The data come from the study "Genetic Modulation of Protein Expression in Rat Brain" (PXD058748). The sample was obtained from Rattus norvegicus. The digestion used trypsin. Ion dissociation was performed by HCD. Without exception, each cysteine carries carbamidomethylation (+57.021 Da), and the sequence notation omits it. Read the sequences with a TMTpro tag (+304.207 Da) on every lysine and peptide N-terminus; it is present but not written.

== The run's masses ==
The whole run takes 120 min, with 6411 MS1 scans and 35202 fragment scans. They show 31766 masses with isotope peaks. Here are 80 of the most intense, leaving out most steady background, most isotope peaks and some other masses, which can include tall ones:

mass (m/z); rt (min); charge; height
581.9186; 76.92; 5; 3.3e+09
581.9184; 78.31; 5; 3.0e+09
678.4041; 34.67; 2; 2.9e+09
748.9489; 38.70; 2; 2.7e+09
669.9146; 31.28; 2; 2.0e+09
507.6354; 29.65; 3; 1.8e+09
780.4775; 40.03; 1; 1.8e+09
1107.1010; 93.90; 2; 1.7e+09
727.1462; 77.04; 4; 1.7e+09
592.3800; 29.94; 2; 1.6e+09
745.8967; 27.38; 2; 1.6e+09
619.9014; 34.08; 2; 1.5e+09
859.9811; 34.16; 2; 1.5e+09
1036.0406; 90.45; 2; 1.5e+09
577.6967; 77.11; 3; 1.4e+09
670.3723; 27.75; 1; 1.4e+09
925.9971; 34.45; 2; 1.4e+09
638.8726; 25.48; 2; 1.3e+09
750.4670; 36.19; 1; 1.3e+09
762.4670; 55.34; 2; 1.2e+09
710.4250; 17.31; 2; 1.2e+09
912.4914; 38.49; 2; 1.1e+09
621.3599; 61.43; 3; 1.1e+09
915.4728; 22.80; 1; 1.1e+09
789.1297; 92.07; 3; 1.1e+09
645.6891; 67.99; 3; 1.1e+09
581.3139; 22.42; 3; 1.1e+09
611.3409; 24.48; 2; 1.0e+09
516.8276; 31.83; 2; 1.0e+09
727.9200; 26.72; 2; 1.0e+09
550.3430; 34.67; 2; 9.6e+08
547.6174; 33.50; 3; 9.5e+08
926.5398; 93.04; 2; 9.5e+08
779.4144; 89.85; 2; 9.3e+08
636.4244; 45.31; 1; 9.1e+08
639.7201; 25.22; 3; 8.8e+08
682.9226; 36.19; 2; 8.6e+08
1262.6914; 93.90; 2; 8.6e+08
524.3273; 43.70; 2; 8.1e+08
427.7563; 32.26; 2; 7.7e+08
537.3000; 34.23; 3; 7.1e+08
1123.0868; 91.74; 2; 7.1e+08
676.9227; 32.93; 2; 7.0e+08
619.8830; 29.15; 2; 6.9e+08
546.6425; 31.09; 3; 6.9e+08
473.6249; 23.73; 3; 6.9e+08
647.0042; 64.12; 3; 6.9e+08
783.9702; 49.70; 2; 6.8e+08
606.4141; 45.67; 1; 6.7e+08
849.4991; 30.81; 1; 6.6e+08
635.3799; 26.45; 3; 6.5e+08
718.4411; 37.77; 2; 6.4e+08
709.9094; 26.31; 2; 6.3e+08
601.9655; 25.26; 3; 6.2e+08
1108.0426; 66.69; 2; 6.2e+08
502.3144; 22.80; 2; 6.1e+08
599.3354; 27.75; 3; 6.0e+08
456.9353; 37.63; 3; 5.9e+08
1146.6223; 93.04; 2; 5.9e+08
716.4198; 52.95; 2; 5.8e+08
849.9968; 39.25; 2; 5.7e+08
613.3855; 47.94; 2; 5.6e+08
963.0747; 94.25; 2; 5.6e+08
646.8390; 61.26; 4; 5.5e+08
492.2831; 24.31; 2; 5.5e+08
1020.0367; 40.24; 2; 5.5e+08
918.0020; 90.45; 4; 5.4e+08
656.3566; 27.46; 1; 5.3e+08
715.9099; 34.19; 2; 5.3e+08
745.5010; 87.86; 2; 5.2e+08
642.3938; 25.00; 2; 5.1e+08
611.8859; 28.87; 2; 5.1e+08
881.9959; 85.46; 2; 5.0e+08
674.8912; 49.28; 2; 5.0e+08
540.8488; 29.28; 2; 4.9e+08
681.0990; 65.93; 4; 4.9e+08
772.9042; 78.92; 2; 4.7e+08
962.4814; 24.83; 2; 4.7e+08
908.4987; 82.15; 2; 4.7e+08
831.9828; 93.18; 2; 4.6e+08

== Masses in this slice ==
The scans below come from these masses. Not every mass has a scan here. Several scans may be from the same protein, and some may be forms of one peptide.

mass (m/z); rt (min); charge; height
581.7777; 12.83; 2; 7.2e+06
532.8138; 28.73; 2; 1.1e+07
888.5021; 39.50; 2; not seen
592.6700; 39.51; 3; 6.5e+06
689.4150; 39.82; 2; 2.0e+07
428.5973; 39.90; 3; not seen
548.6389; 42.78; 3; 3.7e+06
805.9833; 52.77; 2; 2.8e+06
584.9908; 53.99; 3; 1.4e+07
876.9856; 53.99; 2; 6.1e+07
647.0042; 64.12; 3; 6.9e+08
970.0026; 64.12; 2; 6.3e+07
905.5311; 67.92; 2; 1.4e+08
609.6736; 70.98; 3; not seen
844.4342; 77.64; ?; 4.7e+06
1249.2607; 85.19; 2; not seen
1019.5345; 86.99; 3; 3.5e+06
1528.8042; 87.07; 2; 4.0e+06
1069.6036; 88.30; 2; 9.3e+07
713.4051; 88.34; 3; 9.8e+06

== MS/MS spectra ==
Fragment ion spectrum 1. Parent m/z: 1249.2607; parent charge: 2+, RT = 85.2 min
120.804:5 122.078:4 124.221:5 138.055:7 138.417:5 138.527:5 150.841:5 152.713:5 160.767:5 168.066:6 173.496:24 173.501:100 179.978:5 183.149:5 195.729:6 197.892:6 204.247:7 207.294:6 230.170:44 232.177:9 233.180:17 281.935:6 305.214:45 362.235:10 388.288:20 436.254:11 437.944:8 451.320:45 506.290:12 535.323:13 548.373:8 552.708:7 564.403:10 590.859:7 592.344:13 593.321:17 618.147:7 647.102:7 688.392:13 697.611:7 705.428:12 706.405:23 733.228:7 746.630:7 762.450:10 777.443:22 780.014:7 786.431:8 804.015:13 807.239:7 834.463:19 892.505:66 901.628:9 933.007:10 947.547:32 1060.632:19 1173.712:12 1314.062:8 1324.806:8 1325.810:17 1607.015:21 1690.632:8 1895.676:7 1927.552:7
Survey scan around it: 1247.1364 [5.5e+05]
Fragment matches: 305.214 intact tag; 362.235 b1; 451.320 y1; 506.290 b3; 593.321 b4; 688.392 b5-H2O; 706.405 b5; 777.443 b6; 834.463 b7; 892.505 y5; 947.547 b8; 1060.632 b9; 1173.712 b10; 1324.806 y6
Best match: GGSSIAGLLLKPTNEK (almost certain, 99%)

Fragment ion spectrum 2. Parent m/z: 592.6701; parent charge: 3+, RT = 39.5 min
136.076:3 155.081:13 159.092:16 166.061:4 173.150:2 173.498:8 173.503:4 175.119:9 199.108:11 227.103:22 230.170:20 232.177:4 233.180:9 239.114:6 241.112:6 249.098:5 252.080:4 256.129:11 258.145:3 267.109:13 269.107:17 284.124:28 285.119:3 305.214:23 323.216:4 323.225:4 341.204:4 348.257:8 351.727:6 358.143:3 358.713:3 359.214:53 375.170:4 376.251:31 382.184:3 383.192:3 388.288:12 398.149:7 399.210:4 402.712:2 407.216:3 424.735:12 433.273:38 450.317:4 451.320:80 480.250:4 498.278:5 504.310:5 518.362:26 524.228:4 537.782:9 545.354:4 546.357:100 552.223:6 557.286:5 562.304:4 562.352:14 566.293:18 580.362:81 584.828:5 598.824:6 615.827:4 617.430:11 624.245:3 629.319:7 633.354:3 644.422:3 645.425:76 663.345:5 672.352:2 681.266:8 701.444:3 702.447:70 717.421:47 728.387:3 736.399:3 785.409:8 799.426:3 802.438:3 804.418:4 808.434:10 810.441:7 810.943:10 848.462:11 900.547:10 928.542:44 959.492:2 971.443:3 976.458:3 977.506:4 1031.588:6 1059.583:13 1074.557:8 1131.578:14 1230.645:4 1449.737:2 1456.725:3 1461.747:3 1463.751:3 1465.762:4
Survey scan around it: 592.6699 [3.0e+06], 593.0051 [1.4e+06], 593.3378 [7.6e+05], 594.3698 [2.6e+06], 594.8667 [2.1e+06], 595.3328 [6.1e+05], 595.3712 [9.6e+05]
Fragment matches: 155.081 GP internal; 199.108 PE-CO internal; 227.103 PE internal; 239.114 HE-CO internal; 241.112 MH-CO internal; 249.098 HE-H2O internal; 267.109 HE internal; 269.107 MH internal; 284.124 GPE internal; 305.214 intact tag; 348.257 a1; 358.143 PEM internal; 359.214 y3++; 376.251 b1; 383.192 VGPE internal; 398.149 EMH internal; 424.735 y4++; 433.273 b2; 451.320 y1; 480.250 y5-H2O++; 518.362 a3; 537.782 y6++; 546.357 b3; 557.286 y7-H2O++; 562.352 y2-H2O; 566.293 y7++; 580.362 y2; 598.824 b9++; 615.827 y8++; 617.430 a4; 624.245 PEMHE internal; 645.425 b4; 663.345 b10++; 702.447 b5; 717.421 y3; 848.462 y4; 900.547 a7; 928.542 b7; 959.492 y5-H2O; 977.506 y5; 1031.588 a8; 1059.583 b8; 1074.557 y6; 1131.578 y7; 1230.645 y8
Best match: AGLVGPEMHEK (almost certain, 99%)

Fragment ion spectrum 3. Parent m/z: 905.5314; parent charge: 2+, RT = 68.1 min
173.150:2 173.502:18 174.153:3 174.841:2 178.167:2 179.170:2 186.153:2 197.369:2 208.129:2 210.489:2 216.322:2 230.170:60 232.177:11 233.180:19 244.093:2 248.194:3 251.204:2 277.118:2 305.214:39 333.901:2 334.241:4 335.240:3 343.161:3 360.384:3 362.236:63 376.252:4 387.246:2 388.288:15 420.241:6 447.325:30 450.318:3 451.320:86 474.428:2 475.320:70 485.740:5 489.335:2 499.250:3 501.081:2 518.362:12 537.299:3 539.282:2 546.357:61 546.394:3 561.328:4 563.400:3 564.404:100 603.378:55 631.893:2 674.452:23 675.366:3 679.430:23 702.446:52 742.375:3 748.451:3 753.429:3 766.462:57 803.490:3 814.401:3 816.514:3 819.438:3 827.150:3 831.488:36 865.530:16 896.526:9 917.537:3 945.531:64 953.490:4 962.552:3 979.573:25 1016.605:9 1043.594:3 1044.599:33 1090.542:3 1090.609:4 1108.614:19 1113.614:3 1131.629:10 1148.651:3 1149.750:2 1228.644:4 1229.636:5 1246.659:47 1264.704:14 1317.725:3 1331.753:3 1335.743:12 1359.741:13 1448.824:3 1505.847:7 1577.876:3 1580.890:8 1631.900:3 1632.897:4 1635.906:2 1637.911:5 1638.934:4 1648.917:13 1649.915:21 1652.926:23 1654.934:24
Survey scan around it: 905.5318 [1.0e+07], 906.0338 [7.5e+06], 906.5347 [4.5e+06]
Fragment matches: 244.093 EN internal; 305.214 intact tag; 334.241 a1; 343.161 VEN internal; 362.236 b1; 447.325 a2; 451.320 y1; 475.320 b2; 518.362 a3; 546.357 b3; 546.394 y2-H2O; 564.404 y2; 603.378 b4; 674.452 a5; 679.430 y3; 702.446 b5; 748.451 y4-H2O; 766.462 y4; 803.490 a6; 831.488 b6; 865.530 y5; 896.526 p-H2O++; 917.537 a7; 945.531 b7; 962.552 y6-NH3; 979.573 y6; 1016.605 a8; 1044.599 b8; 1090.609 y7-H2O; 1108.614 y7; 1113.614 b9-H2O; 1131.629 b9; 1228.644 b10-H2O; 1229.636 b10-NH3; 1246.659 b10; 1264.704 y9; 1317.725 y10-H2O; 1331.753 a11; 1335.743 y10; 1359.741 b11; 1448.824 y11
Best match: GLAGVENVSDLK (almost certain, 99%)

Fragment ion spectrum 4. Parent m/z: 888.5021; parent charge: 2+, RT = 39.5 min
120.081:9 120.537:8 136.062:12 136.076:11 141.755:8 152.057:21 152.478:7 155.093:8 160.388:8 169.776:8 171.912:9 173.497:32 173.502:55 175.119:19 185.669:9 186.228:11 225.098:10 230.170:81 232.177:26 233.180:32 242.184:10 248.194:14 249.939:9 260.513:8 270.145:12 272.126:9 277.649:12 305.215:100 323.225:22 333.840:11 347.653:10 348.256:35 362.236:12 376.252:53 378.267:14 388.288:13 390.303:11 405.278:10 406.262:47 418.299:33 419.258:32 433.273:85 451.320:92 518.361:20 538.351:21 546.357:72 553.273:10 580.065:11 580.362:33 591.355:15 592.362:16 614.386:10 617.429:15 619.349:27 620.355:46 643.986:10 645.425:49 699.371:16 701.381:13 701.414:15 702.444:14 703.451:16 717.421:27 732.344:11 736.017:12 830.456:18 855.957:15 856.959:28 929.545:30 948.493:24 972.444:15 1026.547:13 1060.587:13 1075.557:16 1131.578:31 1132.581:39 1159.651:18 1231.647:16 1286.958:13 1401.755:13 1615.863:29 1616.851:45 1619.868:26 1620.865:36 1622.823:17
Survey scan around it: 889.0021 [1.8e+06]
Same neutral mass as scan 2, at another charge and at about the same time. Shared peaks include that scan's b2, b3, b4, b5, y1, y2, y3 and y7.
Fragment matches: 305.215 intact tag; 348.256 a1; 376.252 b1; 405.278 a2; 433.273 b2; 451.320 y1; 518.361 a3; 546.357 b3; 580.362 y2; 617.429 a4; 645.425 b4; 702.444 b5; 717.421 y3; 830.456 y4-H2O; 1131.578 y7; 1132.581 y7 iso1
Best match: AGLVGPEMHEK (almost certain, 99%)

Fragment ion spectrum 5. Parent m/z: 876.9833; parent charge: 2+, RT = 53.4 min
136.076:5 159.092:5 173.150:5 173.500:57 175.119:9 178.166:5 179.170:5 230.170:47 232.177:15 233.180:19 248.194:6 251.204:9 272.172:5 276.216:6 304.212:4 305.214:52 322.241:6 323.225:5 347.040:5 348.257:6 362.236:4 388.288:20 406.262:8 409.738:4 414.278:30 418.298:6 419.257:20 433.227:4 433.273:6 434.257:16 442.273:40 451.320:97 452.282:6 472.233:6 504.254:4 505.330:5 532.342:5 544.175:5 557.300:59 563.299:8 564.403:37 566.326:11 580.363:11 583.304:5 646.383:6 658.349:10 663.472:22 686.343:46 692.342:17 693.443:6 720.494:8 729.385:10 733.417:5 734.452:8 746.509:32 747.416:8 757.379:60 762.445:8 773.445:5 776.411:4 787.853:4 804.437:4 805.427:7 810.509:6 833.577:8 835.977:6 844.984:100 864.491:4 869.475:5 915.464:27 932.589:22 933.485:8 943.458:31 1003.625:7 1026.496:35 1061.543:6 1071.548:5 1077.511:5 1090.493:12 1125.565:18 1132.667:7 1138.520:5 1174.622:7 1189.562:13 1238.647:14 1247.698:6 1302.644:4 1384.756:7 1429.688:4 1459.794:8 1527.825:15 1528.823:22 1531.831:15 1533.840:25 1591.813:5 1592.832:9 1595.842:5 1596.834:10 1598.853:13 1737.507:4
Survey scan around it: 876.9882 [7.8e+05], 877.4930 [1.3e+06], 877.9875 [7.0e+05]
Fragment matches: 159.092 W immonium; 305.214 intact tag; 414.278 a1; 442.273 b1; 451.320 y1; 472.233 b5++; 557.300 b2; 564.403 y2; 658.349 a3; 663.472 y3; 686.343 b3; 729.385 a4; 746.509 y4-CH4SO; 757.379 b4; 810.509 y4; 844.984 p-CH4SO++; 915.464 a5; 932.589 y5-CH4SO; 943.458 b5; 1003.625 y6-CH4SO; 1026.496 b6-CH4SO; 1090.493 b6; 1125.565 b7-CH4SO; 1132.667 y7-CH4SO; 1189.562 b7; 1238.647 b8-CH4SO; 1247.698 y8-CH4SO; 1302.644 b8
Best match: HDEAWM[+15.9949]VLK (almost certain, 99%)
Probable co-eluting peptide: EEELQQLEK (2+), giving 563.299 b2; 580.363 y2; 692.342 b3; 693.443 y3; 805.427 b4; 933.485 b5; 1061.543 b6; 1174.622 b7

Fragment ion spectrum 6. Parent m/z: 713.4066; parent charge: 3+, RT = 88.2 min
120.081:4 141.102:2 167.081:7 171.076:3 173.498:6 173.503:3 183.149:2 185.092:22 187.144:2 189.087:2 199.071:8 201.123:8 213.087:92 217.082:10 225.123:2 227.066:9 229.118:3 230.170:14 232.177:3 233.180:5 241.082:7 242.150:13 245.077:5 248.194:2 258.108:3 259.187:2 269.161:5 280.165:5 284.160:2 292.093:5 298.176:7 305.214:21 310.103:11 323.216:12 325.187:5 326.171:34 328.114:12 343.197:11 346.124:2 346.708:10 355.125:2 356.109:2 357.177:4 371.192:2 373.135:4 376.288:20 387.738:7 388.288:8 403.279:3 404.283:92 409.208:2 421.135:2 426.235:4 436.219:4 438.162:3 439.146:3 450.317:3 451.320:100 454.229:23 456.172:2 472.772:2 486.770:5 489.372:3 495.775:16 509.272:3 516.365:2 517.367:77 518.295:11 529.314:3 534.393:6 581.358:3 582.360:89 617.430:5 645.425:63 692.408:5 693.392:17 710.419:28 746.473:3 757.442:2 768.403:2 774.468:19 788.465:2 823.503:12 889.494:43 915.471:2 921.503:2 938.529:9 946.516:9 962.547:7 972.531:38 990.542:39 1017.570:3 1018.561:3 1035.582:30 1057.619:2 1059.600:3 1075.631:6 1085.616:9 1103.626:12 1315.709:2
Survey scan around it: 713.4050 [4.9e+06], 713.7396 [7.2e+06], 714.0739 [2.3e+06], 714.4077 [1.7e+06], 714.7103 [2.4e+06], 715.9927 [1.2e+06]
Fragment matches: 185.092 PD-CO internal; 189.087 DT-CO internal; 199.071 DT-H2O internal; 201.123 DL-CO internal; 213.087 PD internal; 217.082 DT internal; 227.066 ED-H2O internal; 229.118 DL internal; 242.150 LQ internal; 245.077 ED internal; 258.108 QE internal; 305.214 intact tag; 326.171 LPD internal; 328.114 EDT-H2O internal; 346.124 EDT internal; 355.125 QED-H2O internal; 357.177 DLQ internal; 371.192 LQE internal; 373.135 QED internal; 376.288 a1; 404.283 b1; 451.320 y1; 454.229 PDLQ internal; 489.372 a2; 517.367 b2; 518.295 y6++; 582.360 y2; 617.430 a3; 645.425 b3; 692.408 y3-H2O; 693.392 y3-NH3; 710.419 y3; 746.473 a4; 757.442 b4-NH3; 774.468 b4; 823.503 y4; 889.494 b5; 921.503 y5-NH3; 938.529 y5; 962.547 a6; 972.531 b6-H2O; 990.542 b6; 1017.570 y6-H2O; 1018.561 y6-NH3; 1035.582 y6; 1075.631 a7; 1085.616 b7-H2O; 1103.626 b7; 1315.709 b9
Best match: VLQEDTLPDLQMK (almost certain, 99%)

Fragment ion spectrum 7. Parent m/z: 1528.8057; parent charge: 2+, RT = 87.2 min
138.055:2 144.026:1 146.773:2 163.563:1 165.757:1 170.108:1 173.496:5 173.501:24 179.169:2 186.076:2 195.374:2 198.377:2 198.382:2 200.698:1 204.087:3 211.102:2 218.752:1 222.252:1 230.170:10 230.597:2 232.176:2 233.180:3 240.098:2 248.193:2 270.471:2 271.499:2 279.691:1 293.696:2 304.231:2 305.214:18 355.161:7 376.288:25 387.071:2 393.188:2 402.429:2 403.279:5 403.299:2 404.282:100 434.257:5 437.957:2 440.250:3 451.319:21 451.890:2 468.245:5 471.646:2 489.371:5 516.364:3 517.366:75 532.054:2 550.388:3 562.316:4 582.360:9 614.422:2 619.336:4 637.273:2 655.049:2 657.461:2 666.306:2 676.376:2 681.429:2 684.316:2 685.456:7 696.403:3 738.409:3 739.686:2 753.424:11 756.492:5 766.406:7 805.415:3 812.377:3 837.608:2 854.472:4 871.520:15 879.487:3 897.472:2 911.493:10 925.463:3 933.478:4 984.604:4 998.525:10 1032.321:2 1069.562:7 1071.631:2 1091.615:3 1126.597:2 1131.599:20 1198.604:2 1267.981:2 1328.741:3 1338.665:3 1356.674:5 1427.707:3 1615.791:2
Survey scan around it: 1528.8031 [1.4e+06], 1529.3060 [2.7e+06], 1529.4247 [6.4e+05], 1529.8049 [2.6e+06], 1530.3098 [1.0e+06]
Fragment matches: 305.214 intact tag; 355.161 PAAD internal; 376.288 a1; 404.282 b1; 451.319 y1; 468.245 PAADL internal; 489.371 a2; 517.366 b2; 582.360 y2; 614.422 b3; 657.461 a4; 685.456 b4; 696.403 y3; 753.424 y4; 756.492 b5; 854.472 y5; 871.520 b6; 911.493 y6; 984.604 b7; 998.525 y7; 1069.562 y8; 1071.631 b8; 1198.604 y9; 1328.741 b10; 1338.665 y11-H2O; 1356.674 y11; 1427.707 y12; 1615.791 y14
Best match: VIPAADLSEQISTAGTEASGTGNMK (almost certain, 99%)

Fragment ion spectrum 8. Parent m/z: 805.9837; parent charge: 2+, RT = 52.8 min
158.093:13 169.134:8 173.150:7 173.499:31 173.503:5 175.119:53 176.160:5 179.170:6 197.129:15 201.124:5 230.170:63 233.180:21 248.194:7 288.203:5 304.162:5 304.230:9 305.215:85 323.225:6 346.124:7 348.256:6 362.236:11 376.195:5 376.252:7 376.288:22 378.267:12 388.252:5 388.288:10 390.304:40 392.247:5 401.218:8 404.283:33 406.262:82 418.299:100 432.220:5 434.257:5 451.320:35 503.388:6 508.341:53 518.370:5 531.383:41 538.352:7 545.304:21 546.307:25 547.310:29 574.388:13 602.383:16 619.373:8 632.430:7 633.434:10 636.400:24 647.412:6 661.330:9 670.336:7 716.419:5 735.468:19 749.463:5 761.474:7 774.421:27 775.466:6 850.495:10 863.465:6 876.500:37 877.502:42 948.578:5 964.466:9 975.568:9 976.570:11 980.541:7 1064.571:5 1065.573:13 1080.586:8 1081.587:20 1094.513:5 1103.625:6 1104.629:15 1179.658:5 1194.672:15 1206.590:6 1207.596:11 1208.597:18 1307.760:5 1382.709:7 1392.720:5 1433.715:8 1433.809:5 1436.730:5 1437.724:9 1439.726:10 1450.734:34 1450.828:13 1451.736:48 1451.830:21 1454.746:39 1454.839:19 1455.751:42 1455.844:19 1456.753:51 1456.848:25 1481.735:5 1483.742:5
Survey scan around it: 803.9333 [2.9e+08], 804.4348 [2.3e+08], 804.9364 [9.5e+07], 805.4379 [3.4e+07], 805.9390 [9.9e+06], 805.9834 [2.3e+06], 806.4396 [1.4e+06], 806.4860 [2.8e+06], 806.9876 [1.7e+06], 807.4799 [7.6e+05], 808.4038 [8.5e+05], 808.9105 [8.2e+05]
Fragment matches: 305.215 intact tag; 346.124 TED internal; 390.304 a1; 418.299 b1; 451.320 y1; 503.388 a2; 508.341 y2; 531.383 b2; 619.373 y3-NH3; 632.430 b3; 636.400 y3; 735.468 y4; 761.474 b4; 850.495 y5; 876.500 b5; 975.568 b6; 976.570 b6 iso1; 1080.586 y7; 1103.625 b7
Best match: LITEDVQGK (almost certain, 99%)

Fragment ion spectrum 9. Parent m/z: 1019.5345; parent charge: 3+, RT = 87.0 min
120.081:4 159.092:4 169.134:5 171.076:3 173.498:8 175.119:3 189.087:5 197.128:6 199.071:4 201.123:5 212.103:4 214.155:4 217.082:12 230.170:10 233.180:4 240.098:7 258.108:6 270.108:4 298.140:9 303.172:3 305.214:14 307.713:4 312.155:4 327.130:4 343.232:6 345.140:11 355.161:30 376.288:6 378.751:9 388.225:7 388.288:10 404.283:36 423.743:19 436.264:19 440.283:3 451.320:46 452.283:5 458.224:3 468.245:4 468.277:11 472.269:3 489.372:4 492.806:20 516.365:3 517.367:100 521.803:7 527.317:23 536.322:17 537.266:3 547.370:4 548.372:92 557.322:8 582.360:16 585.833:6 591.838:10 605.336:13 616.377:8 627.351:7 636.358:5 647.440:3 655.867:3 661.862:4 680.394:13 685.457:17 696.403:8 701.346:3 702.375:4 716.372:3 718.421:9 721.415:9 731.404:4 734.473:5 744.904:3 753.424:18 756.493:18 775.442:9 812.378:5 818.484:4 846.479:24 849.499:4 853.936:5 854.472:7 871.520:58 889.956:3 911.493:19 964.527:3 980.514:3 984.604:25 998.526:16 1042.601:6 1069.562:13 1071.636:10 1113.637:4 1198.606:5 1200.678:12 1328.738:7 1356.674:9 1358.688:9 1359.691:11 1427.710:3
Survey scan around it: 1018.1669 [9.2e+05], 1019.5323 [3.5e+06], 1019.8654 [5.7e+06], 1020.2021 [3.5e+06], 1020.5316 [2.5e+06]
The same neutral mass as scan 7, at another charge and at about the same time. The peaks in common include scan 7's y4, y5, y6, y7, y8, y9, y11 and y12.
Fragment matches: 171.076 ST-H2O internal; 189.087 ST internal; 199.071 SE-H2O internal; 201.123 LS internal; 217.082 SE internal; 240.098 EQ-H2O internal; 258.108 EQ internal; 305.214 intact tag; 327.130 SEQ-H2O internal; 345.140 SEQ internal; 355.161 PAAD internal; 376.288 a1; 404.283 b1; 451.320 y1; 458.224 LSEQ internal; 468.245 PAADL internal; 489.372 a2; 517.367 b2; 582.360 y2; 685.457 b4; 696.403 y3; 753.424 y4; 756.493 b5; 854.472 y5; 871.520 b6; 911.493 y6; 980.514 y7-H2O; 984.604 b7; 998.526 y7; 1069.562 y8; 1071.636 b8; 1198.606 y9; 1200.678 b9; 1328.738 b10; 1356.674 y11; 1427.710 y12
Best match: VIPAADLSEQISTAGTEASGTGNMK (almost certain, 99%)

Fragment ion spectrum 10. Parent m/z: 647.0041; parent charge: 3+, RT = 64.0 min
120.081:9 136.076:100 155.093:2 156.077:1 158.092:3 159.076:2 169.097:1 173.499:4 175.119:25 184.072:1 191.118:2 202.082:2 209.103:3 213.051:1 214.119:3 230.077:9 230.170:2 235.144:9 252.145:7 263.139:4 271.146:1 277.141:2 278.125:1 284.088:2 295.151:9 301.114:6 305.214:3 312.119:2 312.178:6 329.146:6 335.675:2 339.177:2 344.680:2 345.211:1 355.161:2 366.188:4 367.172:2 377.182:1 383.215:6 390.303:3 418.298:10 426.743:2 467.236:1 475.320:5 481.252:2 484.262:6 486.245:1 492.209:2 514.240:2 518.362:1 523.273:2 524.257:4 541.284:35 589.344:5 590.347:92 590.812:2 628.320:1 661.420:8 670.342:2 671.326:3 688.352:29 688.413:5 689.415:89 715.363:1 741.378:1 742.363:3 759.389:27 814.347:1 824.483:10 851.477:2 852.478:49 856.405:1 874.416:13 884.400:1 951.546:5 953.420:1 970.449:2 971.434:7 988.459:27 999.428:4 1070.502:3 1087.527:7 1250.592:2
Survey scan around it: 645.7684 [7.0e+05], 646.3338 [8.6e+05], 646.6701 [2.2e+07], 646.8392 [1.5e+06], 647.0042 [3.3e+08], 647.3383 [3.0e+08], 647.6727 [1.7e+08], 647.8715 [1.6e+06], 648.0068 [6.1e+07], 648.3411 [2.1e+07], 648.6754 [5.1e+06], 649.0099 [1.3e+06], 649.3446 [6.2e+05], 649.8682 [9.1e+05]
Fragment matches: 120.081 F immonium; 136.076 Y immonium; 158.092 y1-NH3; 159.076 GT internal; 175.119 y1; 202.082 ND-CO internal; 209.103 AH internal; 214.119 VN internal; 230.077 ND internal; 235.144 VY-CO internal; 263.139 VY internal; 271.146 y5++; 295.151 y2-NH3; 301.114 NDA internal; 305.214 intact tag; 312.178 y2; 329.146 VND internal; 335.675 y6-H2O++; 344.680 y6++; 366.188 y3-NH3; 367.172 GTAH internal; 377.182 YVN internal; 383.215 y3; 390.303 a1; 418.298 b1; 467.236 y4-NH3; 475.320 b2; 484.262 y4; 492.209 YVND internal; 523.273 y5-H2O; 524.257 y5-NH3; 541.284 y5; 590.347 b3; 661.420 a4; 670.342 y6-H2O; 671.326 y6-NH3; 688.352 y6; 689.415 b4; 741.378 y7-H2O; 742.363 y7-NH3; 759.389 y7; 824.483 a5; 852.478 b5; 856.405 y8-H2O; 874.416 y8; 951.546 b6; 970.449 y9-H2O; 971.434 y9-NH3; 988.459 y9; 1070.502 y10-NH3; 1087.527 y10; 1250.592 y11
Best match: LGDVYVNDAFGTAHR (almost certain, 99%)

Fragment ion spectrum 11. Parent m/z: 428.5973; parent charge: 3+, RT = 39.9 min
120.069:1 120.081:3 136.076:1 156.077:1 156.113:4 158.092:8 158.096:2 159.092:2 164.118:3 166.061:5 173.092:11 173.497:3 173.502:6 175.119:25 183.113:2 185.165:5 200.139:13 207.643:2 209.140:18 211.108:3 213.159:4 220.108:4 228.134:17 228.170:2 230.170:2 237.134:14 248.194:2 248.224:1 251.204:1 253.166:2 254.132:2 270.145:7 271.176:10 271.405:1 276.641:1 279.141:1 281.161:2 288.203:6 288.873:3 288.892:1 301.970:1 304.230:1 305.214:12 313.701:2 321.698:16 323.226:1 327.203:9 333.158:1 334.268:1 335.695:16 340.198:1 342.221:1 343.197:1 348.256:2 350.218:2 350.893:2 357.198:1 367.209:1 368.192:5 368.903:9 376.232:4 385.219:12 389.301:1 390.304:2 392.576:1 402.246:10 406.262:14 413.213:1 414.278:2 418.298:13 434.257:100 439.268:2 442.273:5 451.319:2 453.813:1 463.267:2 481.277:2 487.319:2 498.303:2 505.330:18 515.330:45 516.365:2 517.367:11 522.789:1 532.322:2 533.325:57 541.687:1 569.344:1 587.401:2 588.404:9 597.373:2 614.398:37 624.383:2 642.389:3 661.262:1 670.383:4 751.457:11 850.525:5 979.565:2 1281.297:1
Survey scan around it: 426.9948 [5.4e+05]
Fragment matches: 158.092 y1-NH3; 175.119 y1; 185.165 VL-CO internal; 200.139 LN-CO internal; 209.140 VH-CO internal; 213.159 VL internal; 228.134 LN internal; 237.134 VH internal; 271.176 y2-NH3; 288.203 y2; 305.214 intact tag; 327.203 VLN internal; 335.695 b3++; 350.218 HVL internal; 376.232 y6++; 385.219 y3-NH3; 402.246 y3; 406.262 a1; 434.257 b1; 498.303 y4-NH3; 505.330 a2; 515.330 y4; 533.325 b2; 597.373 y5-NH3; 614.398 y5; 642.389 a3; 670.383 b3; 751.457 y6; 850.525 y7
Best match: EVHVLNLR (almost certain, 99%)

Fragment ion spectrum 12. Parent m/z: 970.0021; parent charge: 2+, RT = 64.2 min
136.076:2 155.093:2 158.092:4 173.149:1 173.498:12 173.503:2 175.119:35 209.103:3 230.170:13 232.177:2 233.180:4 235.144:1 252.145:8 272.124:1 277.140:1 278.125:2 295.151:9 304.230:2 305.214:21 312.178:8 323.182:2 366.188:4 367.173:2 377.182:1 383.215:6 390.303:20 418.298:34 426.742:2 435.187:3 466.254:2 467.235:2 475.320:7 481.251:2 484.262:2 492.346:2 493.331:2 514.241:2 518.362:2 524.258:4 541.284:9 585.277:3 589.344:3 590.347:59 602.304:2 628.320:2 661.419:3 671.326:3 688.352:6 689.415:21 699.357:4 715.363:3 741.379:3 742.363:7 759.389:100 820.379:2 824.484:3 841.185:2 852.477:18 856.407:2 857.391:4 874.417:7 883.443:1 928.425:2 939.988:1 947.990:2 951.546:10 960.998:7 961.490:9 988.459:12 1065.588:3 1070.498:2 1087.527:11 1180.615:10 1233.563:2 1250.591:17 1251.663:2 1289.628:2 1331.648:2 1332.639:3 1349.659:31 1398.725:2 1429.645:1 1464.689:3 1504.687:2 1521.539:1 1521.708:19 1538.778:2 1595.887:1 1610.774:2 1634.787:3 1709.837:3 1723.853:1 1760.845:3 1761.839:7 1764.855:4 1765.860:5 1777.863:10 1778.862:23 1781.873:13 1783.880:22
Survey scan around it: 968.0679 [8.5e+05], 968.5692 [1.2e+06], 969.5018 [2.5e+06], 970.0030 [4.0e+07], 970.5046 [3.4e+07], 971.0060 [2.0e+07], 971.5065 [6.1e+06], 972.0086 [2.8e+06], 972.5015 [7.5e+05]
The same neutral mass as scan 10, in a different charge state and at about the same time. The peaks in common include scan 10's y4, y5, y6, y7, y8, y9, y10 and y11.
Fragment matches: 136.076 Y immonium; 158.092 y1-NH3; 175.119 y1; 209.103 AH internal; 272.124 GDV internal; 295.151 y2-NH3; 305.214 intact tag; 312.178 y2; 366.188 y3-NH3; 367.173 GTAH internal; 377.182 YVN internal; 383.215 y3; 390.303 a1; 418.298 b1; 435.187 GDVY internal; 466.254 y4-H2O; 467.235 y4-NH3; 475.320 b2; 484.262 y4; 524.258 y5-NH3; 541.284 y5; 590.347 b3; 661.419 a4; 671.326 y6-NH3; 688.352 y6; 689.415 b4; 741.379 y7-H2O; 742.363 y7-NH3; 759.389 y7; 824.484 a5; 852.477 b5; 856.407 y8-H2O; 857.391 y8-NH3; 874.417 y8; 951.546 b6; 960.998 p-H2O++; 961.490 p-NH3++; 988.459 y9; 1065.588 b7; 1070.498 y10-NH3; 1087.527 y10; 1180.615 b8; 1233.563 y11-NH3; 1250.591 y11; 1251.663 b9; 1331.648 y12-H2O; 1332.639 y12-NH3; 1349.659 y12; 1398.725 b10; 1464.689 y13; 1504.687 y14-NH3; 1521.708 y14; 1538.778 b12-H2O
Best match: LGDVYVNDAFGTAHR (almost certain, 99%)

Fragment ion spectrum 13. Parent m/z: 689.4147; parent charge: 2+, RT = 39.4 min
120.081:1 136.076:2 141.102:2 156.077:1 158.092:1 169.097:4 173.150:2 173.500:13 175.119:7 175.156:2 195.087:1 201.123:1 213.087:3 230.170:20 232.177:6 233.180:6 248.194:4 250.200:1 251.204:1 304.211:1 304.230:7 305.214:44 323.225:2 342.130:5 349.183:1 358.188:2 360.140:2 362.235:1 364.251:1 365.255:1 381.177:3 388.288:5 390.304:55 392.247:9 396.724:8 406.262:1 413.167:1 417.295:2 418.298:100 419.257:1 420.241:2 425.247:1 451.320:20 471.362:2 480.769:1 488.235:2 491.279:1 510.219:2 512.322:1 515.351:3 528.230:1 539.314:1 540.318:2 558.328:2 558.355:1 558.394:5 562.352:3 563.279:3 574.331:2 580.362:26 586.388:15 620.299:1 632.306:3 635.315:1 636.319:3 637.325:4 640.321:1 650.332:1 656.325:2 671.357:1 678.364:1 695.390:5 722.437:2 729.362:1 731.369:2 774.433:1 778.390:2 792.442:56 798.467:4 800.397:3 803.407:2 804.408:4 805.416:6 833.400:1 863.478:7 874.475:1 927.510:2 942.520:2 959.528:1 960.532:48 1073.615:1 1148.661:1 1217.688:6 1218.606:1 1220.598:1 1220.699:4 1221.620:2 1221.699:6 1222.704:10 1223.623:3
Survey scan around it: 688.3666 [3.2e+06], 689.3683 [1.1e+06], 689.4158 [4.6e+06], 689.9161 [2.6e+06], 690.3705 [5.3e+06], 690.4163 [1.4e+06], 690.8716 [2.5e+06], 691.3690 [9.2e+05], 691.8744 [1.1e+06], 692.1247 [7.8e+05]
Fragment matches: 141.102 PA-CO internal; 169.097 PA internal; 213.087 PD internal; 305.214 intact tag; 342.130 PDE internal; 381.177 PAPD internal; 390.304 a1; 396.724 y4++; 413.167 APDE internal; 418.298 b1; 451.320 y1; 480.769 y6++; 510.219 PAPDE internal; 515.351 b2; 558.394 a3; 562.352 y2-H2O; 580.362 y2; 586.388 b3; 678.364 y3-NH3; 695.390 y3; 774.433 y4-H2O; 792.442 y4; 798.467 b5; 863.478 y5; 927.510 b6; 942.520 y6-H2O; 960.532 y6
Best match: LPAPDEK (almost certain, 99%)

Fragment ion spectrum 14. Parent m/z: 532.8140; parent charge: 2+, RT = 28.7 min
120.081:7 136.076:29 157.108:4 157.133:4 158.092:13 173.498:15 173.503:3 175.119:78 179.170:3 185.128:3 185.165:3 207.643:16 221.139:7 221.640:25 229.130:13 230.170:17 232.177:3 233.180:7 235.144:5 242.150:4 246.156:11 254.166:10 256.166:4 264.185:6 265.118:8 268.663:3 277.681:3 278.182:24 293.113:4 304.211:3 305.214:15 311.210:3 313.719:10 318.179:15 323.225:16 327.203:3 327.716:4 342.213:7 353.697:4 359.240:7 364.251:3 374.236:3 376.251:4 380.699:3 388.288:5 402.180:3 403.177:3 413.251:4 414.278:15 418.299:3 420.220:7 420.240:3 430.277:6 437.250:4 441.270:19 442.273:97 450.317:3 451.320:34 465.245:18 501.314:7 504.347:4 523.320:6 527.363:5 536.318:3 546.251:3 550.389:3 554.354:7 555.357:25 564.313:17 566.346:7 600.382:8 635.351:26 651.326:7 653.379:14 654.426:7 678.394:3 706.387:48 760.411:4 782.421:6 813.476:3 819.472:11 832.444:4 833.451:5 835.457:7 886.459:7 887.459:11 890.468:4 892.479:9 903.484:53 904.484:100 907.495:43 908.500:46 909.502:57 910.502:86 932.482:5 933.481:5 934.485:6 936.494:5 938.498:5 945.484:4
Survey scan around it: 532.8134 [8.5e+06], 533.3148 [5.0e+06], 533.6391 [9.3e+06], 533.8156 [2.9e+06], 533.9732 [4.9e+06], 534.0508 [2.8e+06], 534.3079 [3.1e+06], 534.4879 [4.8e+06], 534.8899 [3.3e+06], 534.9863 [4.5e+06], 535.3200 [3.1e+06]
Fragment matches: 157.108 y1-H2O; 158.092 y1-NH3; 175.119 y1; 229.130 y2-NH3; 242.150 VAA internal; 246.156 y2; 256.166 AAL internal; 305.214 intact tag; 327.203 AALA internal; 342.213 y3-NH3; 359.240 y3; 413.251 y4-NH3; 430.277 y4; 437.250 a1; 465.245 b1; 501.314 y5; 536.318 a2; 564.313 b2; 600.382 y6; 635.351 b3; 678.394 a4; 706.387 b4; 819.472 b5
Best match: CVAALAR (almost certain, 99%)

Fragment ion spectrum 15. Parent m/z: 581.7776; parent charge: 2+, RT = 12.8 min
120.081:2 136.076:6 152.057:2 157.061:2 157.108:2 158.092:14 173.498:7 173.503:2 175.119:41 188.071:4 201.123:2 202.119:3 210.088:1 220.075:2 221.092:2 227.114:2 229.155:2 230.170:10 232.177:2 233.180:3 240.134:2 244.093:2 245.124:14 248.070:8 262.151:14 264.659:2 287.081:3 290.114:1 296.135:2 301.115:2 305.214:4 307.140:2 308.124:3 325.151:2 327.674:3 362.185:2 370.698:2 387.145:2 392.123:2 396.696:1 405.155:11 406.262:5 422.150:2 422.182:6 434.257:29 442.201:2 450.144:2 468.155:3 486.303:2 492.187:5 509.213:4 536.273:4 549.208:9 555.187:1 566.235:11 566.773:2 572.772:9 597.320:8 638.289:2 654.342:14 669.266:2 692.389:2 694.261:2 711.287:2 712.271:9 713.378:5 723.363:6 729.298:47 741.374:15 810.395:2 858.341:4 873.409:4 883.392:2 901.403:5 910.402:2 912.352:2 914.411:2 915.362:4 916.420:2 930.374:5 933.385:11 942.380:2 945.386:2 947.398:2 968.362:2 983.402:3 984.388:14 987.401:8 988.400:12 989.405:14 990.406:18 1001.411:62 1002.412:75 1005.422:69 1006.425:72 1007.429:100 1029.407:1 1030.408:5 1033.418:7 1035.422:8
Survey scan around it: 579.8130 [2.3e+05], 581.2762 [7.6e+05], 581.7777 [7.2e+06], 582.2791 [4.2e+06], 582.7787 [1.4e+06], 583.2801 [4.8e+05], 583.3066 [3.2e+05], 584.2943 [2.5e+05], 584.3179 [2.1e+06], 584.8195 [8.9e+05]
Fragment matches: 136.076 Y immonium; 157.108 y1-H2O; 158.092 y1-NH3; 175.119 y1; 245.124 y2-NH3; 262.151 y2; 290.114 YGS-H2O internal; 305.214 intact tag; 308.124 YGS internal; 392.123 GSCS internal; 405.155 y3-NH3; 406.262 a1; 422.182 y3; 434.257 b1; 468.155 YGSC internal; 492.187 y4-NH3; 509.213 y4; 549.208 y5-NH3; 566.235 y5; 572.772 p-H2O++; 597.320 b2; 654.342 b3; 711.287 y6-H2O; 712.271 y6-NH3; 713.378 a4; 723.363 b4-H2O; 729.298 y6; 741.374 b4; 873.409 a5; 883.392 b5-H2O; 901.403 b5
Best match: EYGSCSR (almost certain, 99%)

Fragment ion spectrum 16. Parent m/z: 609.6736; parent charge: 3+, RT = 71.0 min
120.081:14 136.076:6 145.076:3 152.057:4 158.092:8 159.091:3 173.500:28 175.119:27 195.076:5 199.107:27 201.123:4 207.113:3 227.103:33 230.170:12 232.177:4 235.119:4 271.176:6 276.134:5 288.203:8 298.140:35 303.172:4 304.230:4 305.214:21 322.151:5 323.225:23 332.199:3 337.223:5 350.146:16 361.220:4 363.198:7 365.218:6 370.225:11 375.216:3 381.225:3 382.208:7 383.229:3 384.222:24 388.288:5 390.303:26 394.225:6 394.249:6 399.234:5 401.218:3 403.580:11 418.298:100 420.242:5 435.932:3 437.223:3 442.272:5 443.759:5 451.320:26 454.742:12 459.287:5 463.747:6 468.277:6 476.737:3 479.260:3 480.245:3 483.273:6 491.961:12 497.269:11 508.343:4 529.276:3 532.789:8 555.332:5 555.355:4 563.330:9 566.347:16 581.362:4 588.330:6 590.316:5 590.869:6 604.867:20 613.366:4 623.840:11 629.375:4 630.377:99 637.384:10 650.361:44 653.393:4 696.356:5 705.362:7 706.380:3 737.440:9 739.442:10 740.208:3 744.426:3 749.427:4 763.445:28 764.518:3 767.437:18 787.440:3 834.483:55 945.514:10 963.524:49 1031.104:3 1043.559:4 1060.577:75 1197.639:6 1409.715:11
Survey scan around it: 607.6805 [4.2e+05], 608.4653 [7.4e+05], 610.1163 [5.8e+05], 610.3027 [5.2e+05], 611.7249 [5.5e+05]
Fragment matches: 120.081 F immonium; 158.092 y1-NH3; 175.119 y1; 199.107 PE-CO internal; 201.123 LS internal; 227.103 PE internal; 235.119 HP internal; 271.176 y2-NH3; 276.134 FQ internal; 288.203 y2; 298.140 PEA internal; 305.214 intact tag; 350.146 PDH internal; 375.216 b4-H2O++; 384.222 b4++; 390.303 a1; 399.234 y3-NH3; 418.298 b1; 497.269 b6++; 532.789 b7++; 563.330 y4; 590.316 y10-H2O++; 623.840 b9-H2O++; 630.377 b3; 650.361 y5; 696.356 y12-H2O++; 705.362 y12++; 706.380 b10++; 739.442 a4; 749.427 b4-H2O; 763.445 y6; 767.437 b4; 834.483 y7; 945.514 y8-H2O; 963.524 y8; 1043.559 y9-NH3; 1060.577 y9; 1197.639 y10; 1409.715 y12
Best match: IPDHPEALSFQIR (almost certain, 99%)

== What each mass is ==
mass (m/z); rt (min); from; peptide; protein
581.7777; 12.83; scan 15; EYGSCSR; Plec
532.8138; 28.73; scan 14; CVAALAR; Acot7
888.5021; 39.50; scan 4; AGLVGPEMHEK; Plec
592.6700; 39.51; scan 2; AGLVGPEMHEK; Plec
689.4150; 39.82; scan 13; LPAPDEK; Pygm
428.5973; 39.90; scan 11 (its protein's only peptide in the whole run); EVHVLNLR; Tgfbr3 (rests on one peptide)
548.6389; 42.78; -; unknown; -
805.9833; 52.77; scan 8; LITEDVQGK; Rps3a
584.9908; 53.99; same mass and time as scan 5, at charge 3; HDEAWM[+15.9949]VLK; Sv2a
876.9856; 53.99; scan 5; HDEAWM[+15.9949]VLK; Sv2a
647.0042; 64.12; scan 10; LGDVYVNDAFGTAHR; Pgk1
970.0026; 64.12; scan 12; LGDVYVNDAFGTAHR; Pgk1
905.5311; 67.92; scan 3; GLAGVENVSDLK; Pygm
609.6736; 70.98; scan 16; IPDHPEALSFQIR; Prex1
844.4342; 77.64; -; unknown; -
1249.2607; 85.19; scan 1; GGSSIAGLLLKPTNEK; Plec
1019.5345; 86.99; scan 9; VIPAADLSEQISTAGTEASGTGNMK; Pygm
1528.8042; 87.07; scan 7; VIPAADLSEQISTAGTEASGTGNMK; Pygm
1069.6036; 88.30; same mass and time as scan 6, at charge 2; VLQEDTLPDLQMK; Bsg
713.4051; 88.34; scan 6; VLQEDTLPDLQMK; Bsg

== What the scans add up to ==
- Scans 1, 2, 4 and 15: 3 peptides of Plectin (Plec, P30427). These scans cover residues 1097-1103, 2834-2849 and 3224-3234 of its 4687 residues.
- Scans 3, 7, 9 and 13: 3 peptides of Glycogen phosphorylase, muscle form (Pygm, P09812). These scans cover residues 18-29, 657-681 and 835-841 of its 842 residues.